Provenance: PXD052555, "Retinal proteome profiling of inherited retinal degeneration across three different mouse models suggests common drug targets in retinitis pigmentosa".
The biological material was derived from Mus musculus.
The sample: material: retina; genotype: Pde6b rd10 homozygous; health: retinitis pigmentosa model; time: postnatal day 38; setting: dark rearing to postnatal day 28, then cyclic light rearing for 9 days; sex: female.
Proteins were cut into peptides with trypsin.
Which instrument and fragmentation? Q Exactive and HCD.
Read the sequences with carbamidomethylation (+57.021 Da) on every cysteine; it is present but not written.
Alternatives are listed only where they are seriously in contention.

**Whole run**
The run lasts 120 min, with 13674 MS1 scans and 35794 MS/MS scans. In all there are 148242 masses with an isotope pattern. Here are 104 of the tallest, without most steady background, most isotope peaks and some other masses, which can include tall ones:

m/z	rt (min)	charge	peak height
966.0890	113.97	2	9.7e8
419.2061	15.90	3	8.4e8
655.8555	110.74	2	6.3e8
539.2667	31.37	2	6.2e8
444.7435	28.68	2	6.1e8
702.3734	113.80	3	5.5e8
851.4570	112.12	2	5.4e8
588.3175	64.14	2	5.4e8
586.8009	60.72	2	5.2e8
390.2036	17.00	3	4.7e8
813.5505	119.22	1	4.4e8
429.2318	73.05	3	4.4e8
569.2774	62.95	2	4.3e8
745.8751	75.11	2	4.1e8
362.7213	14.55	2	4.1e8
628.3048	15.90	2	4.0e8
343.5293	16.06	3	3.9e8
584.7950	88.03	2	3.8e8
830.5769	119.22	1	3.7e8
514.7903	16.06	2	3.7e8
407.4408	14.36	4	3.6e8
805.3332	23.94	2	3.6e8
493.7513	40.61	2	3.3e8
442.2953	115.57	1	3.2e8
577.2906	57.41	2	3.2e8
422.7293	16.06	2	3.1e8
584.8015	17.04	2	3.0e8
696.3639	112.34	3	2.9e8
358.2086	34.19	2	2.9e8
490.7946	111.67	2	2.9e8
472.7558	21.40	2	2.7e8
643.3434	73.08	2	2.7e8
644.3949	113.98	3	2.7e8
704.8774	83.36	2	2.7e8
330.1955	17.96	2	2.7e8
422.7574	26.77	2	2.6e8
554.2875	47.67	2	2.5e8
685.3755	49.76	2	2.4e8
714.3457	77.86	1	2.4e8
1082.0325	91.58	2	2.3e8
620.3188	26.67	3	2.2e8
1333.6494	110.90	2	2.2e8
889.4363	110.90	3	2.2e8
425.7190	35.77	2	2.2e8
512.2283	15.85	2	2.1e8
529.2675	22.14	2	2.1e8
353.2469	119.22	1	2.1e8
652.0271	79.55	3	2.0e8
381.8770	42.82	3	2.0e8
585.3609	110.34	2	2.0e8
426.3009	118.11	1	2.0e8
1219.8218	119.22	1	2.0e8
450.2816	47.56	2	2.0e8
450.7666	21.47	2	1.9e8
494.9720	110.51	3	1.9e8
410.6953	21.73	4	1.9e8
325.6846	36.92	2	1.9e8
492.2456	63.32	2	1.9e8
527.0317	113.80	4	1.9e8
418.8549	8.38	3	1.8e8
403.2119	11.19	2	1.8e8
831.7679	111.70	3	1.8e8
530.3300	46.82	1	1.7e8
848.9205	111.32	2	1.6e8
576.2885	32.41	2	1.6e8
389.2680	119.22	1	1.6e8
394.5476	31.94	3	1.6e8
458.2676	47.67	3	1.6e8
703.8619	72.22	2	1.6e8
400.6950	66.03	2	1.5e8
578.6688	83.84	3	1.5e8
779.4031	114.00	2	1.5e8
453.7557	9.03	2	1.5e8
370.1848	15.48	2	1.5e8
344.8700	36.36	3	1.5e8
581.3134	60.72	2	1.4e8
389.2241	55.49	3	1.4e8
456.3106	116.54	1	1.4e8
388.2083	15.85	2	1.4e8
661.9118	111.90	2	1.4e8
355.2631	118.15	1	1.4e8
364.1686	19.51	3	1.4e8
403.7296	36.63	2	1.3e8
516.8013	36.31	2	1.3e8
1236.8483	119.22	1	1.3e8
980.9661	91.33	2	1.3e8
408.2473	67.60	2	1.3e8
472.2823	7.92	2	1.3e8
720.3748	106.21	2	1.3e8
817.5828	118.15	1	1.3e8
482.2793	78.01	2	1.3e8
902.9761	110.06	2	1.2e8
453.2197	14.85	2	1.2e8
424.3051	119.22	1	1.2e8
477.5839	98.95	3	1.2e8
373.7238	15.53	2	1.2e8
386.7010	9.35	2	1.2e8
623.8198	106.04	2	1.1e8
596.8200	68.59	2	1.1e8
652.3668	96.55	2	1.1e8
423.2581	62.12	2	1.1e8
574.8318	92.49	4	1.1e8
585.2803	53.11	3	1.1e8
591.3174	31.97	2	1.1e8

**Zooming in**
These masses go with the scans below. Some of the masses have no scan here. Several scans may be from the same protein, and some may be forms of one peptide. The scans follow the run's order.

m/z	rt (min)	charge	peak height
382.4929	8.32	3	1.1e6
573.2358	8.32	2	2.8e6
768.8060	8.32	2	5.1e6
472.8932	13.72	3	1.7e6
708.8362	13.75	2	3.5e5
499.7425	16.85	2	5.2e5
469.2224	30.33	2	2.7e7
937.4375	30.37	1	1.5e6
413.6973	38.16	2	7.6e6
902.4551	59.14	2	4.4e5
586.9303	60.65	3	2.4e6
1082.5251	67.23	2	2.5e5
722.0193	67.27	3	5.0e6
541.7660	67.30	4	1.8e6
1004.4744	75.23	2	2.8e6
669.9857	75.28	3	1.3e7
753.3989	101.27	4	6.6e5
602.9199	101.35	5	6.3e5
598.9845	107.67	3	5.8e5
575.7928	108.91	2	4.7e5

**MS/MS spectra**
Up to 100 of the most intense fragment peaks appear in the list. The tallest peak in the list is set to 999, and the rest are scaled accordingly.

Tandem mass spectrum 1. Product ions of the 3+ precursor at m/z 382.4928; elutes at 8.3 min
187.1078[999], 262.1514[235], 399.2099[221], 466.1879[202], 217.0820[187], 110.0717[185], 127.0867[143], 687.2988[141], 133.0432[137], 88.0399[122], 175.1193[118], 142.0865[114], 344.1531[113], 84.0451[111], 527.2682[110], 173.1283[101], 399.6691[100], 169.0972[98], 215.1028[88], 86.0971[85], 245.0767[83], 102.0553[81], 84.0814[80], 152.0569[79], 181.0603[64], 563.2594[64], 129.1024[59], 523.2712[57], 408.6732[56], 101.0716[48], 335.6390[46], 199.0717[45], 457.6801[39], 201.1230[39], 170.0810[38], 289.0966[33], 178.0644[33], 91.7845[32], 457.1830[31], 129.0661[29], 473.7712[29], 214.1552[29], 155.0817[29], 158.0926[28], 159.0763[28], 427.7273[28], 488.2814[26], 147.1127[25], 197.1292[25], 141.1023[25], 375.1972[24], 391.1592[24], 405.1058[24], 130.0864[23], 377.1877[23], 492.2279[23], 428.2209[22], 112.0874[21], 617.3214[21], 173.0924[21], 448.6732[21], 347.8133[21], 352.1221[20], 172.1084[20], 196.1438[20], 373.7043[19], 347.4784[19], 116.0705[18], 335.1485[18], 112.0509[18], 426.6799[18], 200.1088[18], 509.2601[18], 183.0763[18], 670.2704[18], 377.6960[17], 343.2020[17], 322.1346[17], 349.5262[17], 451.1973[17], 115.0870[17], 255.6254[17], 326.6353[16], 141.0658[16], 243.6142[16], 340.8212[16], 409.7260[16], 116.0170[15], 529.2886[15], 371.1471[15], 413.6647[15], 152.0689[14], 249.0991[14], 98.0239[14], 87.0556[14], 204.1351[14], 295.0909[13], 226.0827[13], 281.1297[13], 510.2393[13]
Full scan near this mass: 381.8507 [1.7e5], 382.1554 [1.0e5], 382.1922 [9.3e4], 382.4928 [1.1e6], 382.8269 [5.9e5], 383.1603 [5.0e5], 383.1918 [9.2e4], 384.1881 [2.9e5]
Proposed sequence: DVDECQHSR (99%)
Labelled peaks:
E-H2O immonium: 84.05
a1: 88.04
Q immonium: 101.07
E immonium: 102.06
H immonium: 110.07
R-NH3 immonium: 112.09
C(cam) immonium: 133.04
y1-NH3: 158.09
y1: 175.12
a2: 187.11
y3++: 200.11
b2: 215.10
internal DE-CO: 217.08
internal DE: 245.08
y4-NH3++: 255.63
y2: 262.15
internal CQ: 289.10
y5-H2O++: 335.15
y5-NH3++: 335.64
y5++: 344.15
y3: 399.21
y6-H2O++: 399.67
internal DEC: 405.11
y6++: 408.67
y7-H2O++: 457.18
y7++: 466.19
y4-H2O: 509.26
y4-NH3: 510.24
y4: 527.27
y5-NH3: 670.27
y5: 687.30

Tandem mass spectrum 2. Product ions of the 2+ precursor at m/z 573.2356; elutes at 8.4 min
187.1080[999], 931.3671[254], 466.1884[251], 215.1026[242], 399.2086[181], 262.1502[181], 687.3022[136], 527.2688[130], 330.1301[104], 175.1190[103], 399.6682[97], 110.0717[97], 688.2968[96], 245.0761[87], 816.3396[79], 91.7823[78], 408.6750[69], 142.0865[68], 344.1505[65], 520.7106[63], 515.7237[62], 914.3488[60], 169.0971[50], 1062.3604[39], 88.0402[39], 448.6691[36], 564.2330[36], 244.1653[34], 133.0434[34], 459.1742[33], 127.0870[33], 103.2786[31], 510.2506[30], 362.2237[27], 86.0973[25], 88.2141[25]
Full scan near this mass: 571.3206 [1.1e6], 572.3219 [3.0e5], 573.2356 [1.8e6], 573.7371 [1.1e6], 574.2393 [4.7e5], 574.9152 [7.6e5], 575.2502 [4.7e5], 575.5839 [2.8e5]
The same neutral mass as scan 1, in a different charge state and at about the same time. Recurring here: that scan's y1, y2, y3, y4, y5, y5++, y6++ and y7++.
Proposed sequence: DVDECQHSR (99%)
Labelled peaks:
a1: 88.04
H immonium: 110.07
C(cam) immonium: 133.04
y1: 175.12
a2: 187.11
b2: 215.10
internal DE: 245.08
y2: 262.15
b3: 330.13
y5++: 344.15
y3: 399.21
y6-H2O++: 399.67
y6++: 408.68
b4: 459.17
y7++: 466.19
y4-NH3: 510.25
y8++: 515.72
y4: 527.27
p-H2O++: 564.23
y5: 687.30
y6: 816.34
y7-NH3: 914.35
y7: 931.37

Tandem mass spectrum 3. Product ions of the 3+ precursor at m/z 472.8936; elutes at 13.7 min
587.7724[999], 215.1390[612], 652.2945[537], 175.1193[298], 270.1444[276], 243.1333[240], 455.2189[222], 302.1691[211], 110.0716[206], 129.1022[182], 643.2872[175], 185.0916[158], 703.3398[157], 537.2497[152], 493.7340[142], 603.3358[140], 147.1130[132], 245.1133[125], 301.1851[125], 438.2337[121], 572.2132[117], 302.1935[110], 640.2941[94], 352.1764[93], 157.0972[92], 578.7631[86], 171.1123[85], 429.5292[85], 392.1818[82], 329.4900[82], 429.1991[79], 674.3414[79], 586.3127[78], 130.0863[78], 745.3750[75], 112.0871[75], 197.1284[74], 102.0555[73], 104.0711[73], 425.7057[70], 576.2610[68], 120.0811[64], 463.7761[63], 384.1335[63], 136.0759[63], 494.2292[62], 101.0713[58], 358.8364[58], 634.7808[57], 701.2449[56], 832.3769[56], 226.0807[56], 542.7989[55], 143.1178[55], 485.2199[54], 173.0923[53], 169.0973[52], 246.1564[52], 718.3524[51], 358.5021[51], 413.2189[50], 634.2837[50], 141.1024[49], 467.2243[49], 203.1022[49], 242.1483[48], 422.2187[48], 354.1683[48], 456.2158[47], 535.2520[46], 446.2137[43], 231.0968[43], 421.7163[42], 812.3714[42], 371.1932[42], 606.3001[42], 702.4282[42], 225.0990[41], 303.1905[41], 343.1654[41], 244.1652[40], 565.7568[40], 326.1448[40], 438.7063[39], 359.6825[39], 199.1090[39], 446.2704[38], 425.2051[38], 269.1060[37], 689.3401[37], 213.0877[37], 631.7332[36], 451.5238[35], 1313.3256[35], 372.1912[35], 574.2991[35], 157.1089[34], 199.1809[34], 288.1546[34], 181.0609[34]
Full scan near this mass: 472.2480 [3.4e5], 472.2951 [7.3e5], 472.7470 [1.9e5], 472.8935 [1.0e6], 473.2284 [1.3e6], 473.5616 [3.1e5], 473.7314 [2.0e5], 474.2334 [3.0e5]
Proposed sequence: IETSHMDGTNRR (99%)
Labelled peaks:
E immonium: 102.06
H immonium: 110.07
R-NH3 immonium: 112.09
y1-H2O: 157.11
y1: 175.12
internal ET-CO: 203.10
internal ET-H2O: 213.09
a2: 215.14
internal SH: 225.10
internal ET: 231.10
b2: 243.13
internal HM: 269.11
y5++: 302.17
internal TSH: 326.14
y9+++: 358.50
y9+++ isotope: 358.84
y6++: 359.68
internal HMD: 384.13
y10+++: 392.18
y7++: 425.21
p-NH3+++: 467.22
y8-NH3++: 485.22
y8++: 493.73
y9++: 537.25
y10-H2O++: 578.76
y5-NH3: 586.31
y10++: 587.77
y5: 603.34
y11-H2O++: 643.29
y11++: 652.29
y6: 718.35
y7-NH3: 832.38

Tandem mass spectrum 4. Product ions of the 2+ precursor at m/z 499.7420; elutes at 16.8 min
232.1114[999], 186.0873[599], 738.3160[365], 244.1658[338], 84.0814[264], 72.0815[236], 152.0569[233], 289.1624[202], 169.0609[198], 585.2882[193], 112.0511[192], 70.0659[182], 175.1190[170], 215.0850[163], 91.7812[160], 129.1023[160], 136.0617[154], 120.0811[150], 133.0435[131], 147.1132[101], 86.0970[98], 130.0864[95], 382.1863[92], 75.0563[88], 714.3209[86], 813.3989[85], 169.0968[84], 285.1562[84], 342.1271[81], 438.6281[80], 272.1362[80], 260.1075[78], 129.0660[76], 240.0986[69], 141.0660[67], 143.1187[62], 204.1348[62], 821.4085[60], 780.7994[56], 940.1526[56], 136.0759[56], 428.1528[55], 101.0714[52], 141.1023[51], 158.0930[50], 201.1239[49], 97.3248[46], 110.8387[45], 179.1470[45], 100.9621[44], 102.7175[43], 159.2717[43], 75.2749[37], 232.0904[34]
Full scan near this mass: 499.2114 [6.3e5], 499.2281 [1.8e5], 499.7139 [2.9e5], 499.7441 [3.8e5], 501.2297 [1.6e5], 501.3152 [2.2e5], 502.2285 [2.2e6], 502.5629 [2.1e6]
Proposed sequence: GQVEPEDPK (99%)
Labelled peaks:
P immonium: 70.07
V immonium: 72.08
K-NH3 immonium: 84.08
Q immonium: 101.07
y1-H2O: 129.10
y1-NH3: 130.09
y1: 147.11
a2: 158.09
b2-NH3: 169.06
b2: 186.09
y2: 244.17
b3: 285.16
internal PED: 342.13
y5: 585.29
y7: 813.40

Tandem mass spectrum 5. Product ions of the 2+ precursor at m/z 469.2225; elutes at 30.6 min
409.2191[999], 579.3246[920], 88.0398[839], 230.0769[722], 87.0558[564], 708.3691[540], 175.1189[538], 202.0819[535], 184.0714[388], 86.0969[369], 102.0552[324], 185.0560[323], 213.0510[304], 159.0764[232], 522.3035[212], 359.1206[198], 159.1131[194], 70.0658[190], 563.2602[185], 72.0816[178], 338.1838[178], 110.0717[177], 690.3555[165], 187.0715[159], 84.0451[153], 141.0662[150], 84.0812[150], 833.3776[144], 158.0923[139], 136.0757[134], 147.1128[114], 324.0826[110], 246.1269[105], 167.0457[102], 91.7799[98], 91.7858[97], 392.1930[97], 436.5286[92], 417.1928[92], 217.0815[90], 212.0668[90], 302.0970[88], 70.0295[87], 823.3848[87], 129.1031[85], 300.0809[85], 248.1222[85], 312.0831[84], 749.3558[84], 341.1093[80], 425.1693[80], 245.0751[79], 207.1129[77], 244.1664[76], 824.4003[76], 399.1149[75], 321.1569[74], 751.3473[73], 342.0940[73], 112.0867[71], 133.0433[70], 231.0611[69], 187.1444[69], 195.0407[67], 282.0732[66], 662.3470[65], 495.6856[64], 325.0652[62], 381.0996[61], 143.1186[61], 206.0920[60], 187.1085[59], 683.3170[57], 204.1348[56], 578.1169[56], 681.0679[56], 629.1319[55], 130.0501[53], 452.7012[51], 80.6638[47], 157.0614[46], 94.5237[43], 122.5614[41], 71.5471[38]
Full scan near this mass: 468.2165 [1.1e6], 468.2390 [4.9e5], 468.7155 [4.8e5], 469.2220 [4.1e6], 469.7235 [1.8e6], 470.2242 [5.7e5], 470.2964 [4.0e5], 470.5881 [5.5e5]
Proposed sequence: NDEGIAYR (99%)
Labelled peaks:
E-H2O immonium: 84.05
L/I immonium: 86.10
a1: 87.06
D immonium: 88.04
E immonium: 102.06
R-NH3 immonium: 112.09
Y immonium: 136.08
y1-NH3: 158.09
internal EG-CO: 159.08
y1: 175.12
internal EG: 187.07
a2: 202.08
b2-H2O: 212.07
b2-NH3: 213.05
internal DE-CO: 217.08
b2: 230.08
internal DE: 245.08
internal DEG: 302.10
y2-NH3: 321.16
y2: 338.18
b3-H2O: 341.11
b3-NH3: 342.09
b3: 359.12
y3-NH3: 392.19
b4-NH3: 399.11
y3: 409.22
y4: 522.30
y5: 579.32
y6-H2O: 690.36
y6: 708.37

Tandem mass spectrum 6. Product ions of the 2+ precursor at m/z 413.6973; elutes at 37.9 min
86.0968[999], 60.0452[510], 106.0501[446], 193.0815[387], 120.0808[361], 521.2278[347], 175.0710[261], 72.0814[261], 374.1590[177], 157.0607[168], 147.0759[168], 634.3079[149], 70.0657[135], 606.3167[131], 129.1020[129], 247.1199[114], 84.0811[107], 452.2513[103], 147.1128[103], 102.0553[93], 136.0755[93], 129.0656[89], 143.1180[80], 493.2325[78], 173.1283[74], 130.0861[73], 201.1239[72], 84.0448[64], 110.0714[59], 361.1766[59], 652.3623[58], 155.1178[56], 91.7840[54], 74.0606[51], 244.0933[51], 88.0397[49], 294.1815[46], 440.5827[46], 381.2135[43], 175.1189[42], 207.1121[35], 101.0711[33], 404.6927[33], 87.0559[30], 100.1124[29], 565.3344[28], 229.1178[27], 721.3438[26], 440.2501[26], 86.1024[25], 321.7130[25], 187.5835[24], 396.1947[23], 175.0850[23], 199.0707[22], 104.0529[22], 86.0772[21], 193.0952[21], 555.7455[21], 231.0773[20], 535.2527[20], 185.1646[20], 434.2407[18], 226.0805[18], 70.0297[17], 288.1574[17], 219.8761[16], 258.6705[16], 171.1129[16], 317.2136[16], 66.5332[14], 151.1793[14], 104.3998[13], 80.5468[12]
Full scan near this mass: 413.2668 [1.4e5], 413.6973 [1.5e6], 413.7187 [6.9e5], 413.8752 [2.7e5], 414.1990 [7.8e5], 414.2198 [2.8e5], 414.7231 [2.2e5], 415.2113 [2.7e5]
Proposed sequence: RGCFLSS (65%); RGCFISS (15%); other (20%)
Labelled peaks, taking the likeliest candidate:
S immonium: 60.05
L/I immonium: 86.10
y1-H2O: 88.04
y1: 106.05
F immonium: 120.08
internal LS-CO: 173.13
y2-H2O: 175.07
y2: 193.08
internal LS: 201.12
y3-H2O: 288.16
b6++: 361.18
b3: 374.16
p-H2O++: 404.69
a4: 493.23
b4: 521.23
a5: 606.32
b5: 634.31
b6: 721.34

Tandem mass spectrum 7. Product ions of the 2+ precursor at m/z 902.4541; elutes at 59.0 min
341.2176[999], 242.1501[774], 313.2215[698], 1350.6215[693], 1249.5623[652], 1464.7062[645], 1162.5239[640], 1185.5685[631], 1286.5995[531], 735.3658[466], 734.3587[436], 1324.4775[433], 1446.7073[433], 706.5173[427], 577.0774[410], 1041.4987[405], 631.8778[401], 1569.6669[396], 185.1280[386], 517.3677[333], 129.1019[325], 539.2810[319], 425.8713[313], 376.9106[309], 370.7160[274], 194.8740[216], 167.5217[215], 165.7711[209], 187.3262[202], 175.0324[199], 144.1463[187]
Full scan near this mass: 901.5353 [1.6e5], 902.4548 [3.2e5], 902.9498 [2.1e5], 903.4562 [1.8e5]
Proposed sequence: AIGVLTSGGDAQGM[Oxidation]NAAVR (90%)
Labelled peaks:
b2: 185.13
b3: 242.15
a4: 313.22
b4: 341.22
y7: 734.36
y11-CH4SO: 1041.50
y12: 1162.52
y13: 1249.56
y14-CH4SO: 1286.60

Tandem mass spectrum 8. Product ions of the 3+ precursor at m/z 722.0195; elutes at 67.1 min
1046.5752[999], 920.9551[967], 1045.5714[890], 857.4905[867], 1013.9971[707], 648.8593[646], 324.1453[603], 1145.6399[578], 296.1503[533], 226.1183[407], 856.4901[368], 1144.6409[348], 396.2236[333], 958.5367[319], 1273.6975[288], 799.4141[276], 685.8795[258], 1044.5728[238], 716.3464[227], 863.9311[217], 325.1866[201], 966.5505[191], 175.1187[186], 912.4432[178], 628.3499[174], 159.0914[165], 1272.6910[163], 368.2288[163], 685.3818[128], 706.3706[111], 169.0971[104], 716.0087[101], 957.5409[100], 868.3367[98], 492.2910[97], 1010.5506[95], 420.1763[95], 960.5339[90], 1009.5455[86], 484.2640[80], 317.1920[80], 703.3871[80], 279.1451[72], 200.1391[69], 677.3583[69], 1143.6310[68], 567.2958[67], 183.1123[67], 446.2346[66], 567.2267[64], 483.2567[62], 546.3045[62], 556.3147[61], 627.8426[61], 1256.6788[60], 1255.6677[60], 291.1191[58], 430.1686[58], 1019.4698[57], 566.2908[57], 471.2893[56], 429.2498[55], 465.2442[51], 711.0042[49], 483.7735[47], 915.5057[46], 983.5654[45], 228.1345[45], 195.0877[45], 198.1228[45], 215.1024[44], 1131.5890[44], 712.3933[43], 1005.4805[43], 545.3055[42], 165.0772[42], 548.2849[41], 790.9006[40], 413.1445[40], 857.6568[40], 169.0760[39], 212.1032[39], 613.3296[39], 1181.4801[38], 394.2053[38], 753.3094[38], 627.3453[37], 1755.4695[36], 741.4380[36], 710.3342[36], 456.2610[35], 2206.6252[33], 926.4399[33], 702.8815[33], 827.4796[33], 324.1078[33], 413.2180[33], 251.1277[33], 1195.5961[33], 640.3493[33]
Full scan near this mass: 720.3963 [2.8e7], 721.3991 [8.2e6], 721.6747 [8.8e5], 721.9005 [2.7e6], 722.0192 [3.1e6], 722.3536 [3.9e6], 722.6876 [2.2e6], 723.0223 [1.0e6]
Proposed sequence: HWNEWDANQPQLQSVRR (99%)
Labelled peaks:
W immonium: 159.09
y1: 175.12
a2: 296.15
b2: 324.15
b3-H2O: 420.18
internal WNE: 430.17
y8-NH3++: 483.77
y8++: 492.29
y9++: 556.31
b4: 567.23
y5-NH3: 628.35
y11-NH3++: 640.35
y11++: 648.86
y12++: 706.37
p-H2O+++: 716.01
p-NH3+++: 716.35
y6-NH3: 741.44
b5: 753.31
y13-NH3++: 790.90
y13++: 799.41
y14++: 863.93
b6: 868.34
y15-NH3++: 912.44
y15++: 920.96
y8-NH3: 966.55
y8: 983.57
y16-NH3++: 1005.48
y16++: 1014.00
b9: 1181.48

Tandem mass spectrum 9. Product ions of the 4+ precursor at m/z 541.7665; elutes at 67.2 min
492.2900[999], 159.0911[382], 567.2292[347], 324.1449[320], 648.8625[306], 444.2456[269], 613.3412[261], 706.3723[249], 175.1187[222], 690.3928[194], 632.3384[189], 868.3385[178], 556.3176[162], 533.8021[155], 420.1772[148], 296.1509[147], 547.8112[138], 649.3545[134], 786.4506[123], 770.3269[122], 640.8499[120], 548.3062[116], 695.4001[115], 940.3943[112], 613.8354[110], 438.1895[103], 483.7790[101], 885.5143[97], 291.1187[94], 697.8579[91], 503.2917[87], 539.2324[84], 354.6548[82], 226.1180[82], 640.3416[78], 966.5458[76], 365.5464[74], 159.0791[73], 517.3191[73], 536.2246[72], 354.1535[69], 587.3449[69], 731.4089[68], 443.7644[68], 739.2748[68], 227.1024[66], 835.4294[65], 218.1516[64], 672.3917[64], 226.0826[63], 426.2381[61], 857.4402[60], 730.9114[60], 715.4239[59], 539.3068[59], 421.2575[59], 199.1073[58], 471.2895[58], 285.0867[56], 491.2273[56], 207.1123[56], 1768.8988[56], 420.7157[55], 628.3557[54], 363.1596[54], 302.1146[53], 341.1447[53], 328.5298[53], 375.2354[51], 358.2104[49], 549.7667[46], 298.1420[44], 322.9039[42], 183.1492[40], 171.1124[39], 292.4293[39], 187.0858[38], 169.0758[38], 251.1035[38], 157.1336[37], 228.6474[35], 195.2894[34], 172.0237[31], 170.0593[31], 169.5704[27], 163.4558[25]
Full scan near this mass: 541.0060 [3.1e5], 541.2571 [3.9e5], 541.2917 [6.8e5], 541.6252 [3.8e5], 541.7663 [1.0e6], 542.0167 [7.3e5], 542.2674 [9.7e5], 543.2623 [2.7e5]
Same neutral mass as scan 8, in a different charge state and at about the same time. Recurring here: scan 8's b2, b4, b6, y1, y8++, y9++, y11++ and y12++.
Proposed sequence: HWNEWDANQPQLQSVRR (99%)
Labelled peaks:
W immonium: 159.09
y1: 175.12
internal QP: 226.12
a2: 296.15
internal WD: 302.11
b2: 324.14
y8+++: 328.53
b3-H2O: 420.18
b3: 438.19
y7++: 443.76
y8-NH3++: 483.78
y8++: 492.29
y4: 517.32
a4: 539.23
y9-NH3++: 547.81
y9++: 556.32
b4: 567.23
y10++: 613.34
y5-NH3: 628.36
y11-NH3++: 640.34
y11++: 648.86
y12-NH3++: 697.86
y12++: 706.37
b6: 868.34
y8-NH3: 966.55

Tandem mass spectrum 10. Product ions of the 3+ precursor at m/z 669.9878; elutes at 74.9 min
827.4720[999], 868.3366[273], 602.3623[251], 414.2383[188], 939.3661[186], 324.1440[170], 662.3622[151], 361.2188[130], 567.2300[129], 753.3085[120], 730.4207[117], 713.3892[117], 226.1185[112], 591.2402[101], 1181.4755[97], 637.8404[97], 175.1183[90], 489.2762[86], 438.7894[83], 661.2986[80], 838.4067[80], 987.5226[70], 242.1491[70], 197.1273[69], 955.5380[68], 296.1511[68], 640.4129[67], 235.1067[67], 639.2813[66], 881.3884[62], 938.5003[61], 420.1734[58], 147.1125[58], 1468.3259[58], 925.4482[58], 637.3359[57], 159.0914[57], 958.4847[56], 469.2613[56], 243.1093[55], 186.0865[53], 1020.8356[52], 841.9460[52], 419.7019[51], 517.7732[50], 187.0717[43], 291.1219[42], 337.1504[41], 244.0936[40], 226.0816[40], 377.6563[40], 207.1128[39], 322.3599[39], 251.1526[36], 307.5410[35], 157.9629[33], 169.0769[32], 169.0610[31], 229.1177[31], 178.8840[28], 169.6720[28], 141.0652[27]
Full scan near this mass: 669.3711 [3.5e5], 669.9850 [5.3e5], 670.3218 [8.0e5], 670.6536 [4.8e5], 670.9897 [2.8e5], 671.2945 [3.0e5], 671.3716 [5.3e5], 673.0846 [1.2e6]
Relative to scan 8, the neutral mass is about 156.10 Da lighter. Recurring here: that scan's b2, b4, b5, b6, b9 and y1. Shifted by that mass, divided by the ion's charge: scan 8's y8 to 827.47 (y7 here), y8++ to 414.24 (y7++ here).
Proposed sequence: HWNEWDANQPQLQSVR (99%)
Labelled peaks:
W immonium: 159.09
y1: 175.12
internal AN: 186.09
internal DA: 187.07
internal NE-H2O: 226.08
internal QP: 226.12
internal QL: 242.15
internal NQ: 243.11
internal NE: 244.09
a2: 296.15
b2: 324.14
y3: 361.22
y7++: 414.24
b3-H2O: 420.17
y8-H2O++: 469.26
y4: 489.28
b4: 567.23
b9++: 591.24
y5: 602.36
y6-NH3: 713.39
y6: 730.42
b5: 753.31
y7: 827.47
b6: 868.34
y8-NH3: 938.50
b7: 939.37
y8: 955.54
b9: 1181.48

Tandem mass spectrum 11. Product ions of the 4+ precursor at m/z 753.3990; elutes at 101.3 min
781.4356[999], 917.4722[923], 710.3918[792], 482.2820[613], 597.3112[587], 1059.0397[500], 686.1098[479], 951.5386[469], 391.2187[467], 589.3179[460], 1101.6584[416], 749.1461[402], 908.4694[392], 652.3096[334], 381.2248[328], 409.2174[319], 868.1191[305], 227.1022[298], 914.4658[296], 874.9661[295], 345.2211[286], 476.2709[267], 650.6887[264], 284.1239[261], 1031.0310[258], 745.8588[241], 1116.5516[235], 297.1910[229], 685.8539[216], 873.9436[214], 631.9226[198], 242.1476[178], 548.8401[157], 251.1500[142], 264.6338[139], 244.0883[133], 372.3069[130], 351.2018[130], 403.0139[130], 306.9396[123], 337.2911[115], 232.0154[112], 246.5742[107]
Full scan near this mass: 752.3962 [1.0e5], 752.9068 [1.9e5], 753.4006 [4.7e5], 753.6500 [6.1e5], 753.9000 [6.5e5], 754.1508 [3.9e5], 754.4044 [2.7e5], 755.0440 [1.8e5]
Proposed sequence: ASLHGGEPTTIIRQDLGSPEGIALDHLGR (90%)
Labelled peaks:
internal EP: 227.10
internal GIA: 242.15
internal LH: 251.15
internal GEP: 284.12
y3: 345.22
a4: 381.22
y7++: 391.22
b4: 409.22
y9++: 476.27
y4: 482.28
b12++: 589.32
y5: 597.31
b7: 652.31
y6: 710.39
p-NH3++++: 749.15
y7: 781.44
y25+++: 868.12
b17++: 873.94
b18-H2O++: 908.47
b18++: 917.47
y9: 951.54
b21++: 1059.04

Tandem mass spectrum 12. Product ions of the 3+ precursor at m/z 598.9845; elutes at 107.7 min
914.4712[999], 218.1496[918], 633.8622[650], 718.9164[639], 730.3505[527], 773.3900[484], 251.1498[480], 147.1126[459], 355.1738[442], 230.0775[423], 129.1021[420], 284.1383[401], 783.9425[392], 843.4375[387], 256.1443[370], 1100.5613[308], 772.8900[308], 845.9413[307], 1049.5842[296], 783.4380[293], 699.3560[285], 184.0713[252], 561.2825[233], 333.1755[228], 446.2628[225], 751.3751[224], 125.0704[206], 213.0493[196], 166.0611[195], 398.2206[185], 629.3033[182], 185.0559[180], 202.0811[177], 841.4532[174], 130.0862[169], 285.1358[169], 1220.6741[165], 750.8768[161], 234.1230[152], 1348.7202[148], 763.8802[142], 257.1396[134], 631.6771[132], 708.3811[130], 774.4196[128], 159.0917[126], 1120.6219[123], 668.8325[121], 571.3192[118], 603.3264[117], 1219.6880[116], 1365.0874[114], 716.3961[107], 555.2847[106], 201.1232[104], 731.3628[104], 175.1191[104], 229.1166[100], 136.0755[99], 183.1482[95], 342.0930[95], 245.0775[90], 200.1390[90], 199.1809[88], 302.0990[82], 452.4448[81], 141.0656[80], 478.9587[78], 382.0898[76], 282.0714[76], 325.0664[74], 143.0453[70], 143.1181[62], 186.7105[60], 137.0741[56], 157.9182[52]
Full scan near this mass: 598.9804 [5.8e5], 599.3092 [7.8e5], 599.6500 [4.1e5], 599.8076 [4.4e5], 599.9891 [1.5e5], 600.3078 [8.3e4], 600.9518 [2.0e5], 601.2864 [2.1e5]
Proposed sequence: NDEGIAYRGLFIIDAK (90%)
Labelled peaks:
y1-H2O: 129.10
y1-NH3: 130.09
Y immonium: 136.08
y1: 147.11
y2-H2O: 200.14
y2-NH3: 201.12
a2: 202.08
b2-NH3: 213.05
y2: 218.15
b2: 230.08
internal DEG: 302.10
y3: 333.18
b3-NH3: 342.09
y4: 446.26
y11++: 633.86
y13++: 718.92
y14++: 783.44
y14++ isotope: 783.94

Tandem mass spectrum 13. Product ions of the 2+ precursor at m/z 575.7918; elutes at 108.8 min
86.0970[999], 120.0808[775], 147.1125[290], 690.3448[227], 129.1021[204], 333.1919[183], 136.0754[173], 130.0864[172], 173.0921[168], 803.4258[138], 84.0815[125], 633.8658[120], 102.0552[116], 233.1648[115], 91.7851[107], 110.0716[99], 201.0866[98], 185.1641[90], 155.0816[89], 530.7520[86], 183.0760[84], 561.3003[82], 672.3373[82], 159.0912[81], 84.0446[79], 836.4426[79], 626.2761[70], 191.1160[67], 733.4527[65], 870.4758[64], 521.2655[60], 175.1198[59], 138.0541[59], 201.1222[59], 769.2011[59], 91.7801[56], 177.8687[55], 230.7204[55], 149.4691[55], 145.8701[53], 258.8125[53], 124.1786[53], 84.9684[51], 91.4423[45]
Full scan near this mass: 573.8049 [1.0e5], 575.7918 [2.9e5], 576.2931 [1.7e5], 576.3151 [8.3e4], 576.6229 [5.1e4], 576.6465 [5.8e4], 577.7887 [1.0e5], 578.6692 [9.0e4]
Proposed sequence: EAFLEEVWK (99%)
Labelled peaks:
E-H2O immonium: 84.04
K-NH3 immonium: 84.08
L/I immonium: 86.10
a1: 102.06
F immonium: 120.08
y1-H2O: 129.10
y1-NH3: 130.09
y1: 147.11
W immonium: 159.09
a2: 173.09
b2-H2O: 183.08
b2: 201.09
y2: 333.19
y4: 561.30
y5-H2O: 672.34
y5: 690.34
y6: 803.43

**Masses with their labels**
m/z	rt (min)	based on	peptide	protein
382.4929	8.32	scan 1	DVDECQHSR	Nid1
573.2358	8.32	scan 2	DVDECQHSR	Nid1
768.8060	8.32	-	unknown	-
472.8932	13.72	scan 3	IETSHMDGTNRR	Nid1
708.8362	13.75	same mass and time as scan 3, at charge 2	IETSHMDGTNRR	Nid1
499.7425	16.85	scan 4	GQVEPEDPK	Ogfr
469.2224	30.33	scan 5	NDEGIAYR	Prdx2
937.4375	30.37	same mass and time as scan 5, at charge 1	NDEGIAYR	Prdx2
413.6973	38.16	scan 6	RGCFLSS (uncertain)	Crybb3 (or a close relative), if the peptide is right
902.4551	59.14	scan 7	AIGVLTSGGDAQGM[Oxidation]NAAVR	Pfkl (or a close relative)
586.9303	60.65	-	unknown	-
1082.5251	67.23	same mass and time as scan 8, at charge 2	HWNEWDANQPQLQSVRR	Crybb3
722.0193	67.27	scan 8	HWNEWDANQPQLQSVRR	Crybb3
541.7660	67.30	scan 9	HWNEWDANQPQLQSVRR	Crybb3
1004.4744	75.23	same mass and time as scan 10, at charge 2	HWNEWDANQPQLQSVR	Crybb3
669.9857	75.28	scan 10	HWNEWDANQPQLQSVR	Crybb3
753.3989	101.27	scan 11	ASLHGGEPTTIIRQDLGSPEGIALDHLGR	Nid1
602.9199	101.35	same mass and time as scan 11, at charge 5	ASLHGGEPTTIIRQDLGSPEGIALDHLGR	Nid1
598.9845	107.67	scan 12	NDEGIAYRGLFIIDAK	Prdx2
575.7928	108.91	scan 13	EAFLEEVWK	Vars1

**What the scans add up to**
- Scans 1, 2, 3 and 11: 3 peptides of Nidogen-1 (Nid1, P10493). These scans cover residues 800-808, 1003-1031 and 1088-1099 of its 1245 residues.
- Scans 5 and 12: 2 peptides of Peroxiredoxin-2 (Prdx2, Q61171). These scans cover residues 120-135 of its 198 residues.
- Scans 8, 9 and 10: 2 peptides of Beta-crystallin B3 (Crybb3, Q9JJU9). These scans cover residues 180-196 of its 211 residues. Scan 6 may belong here too.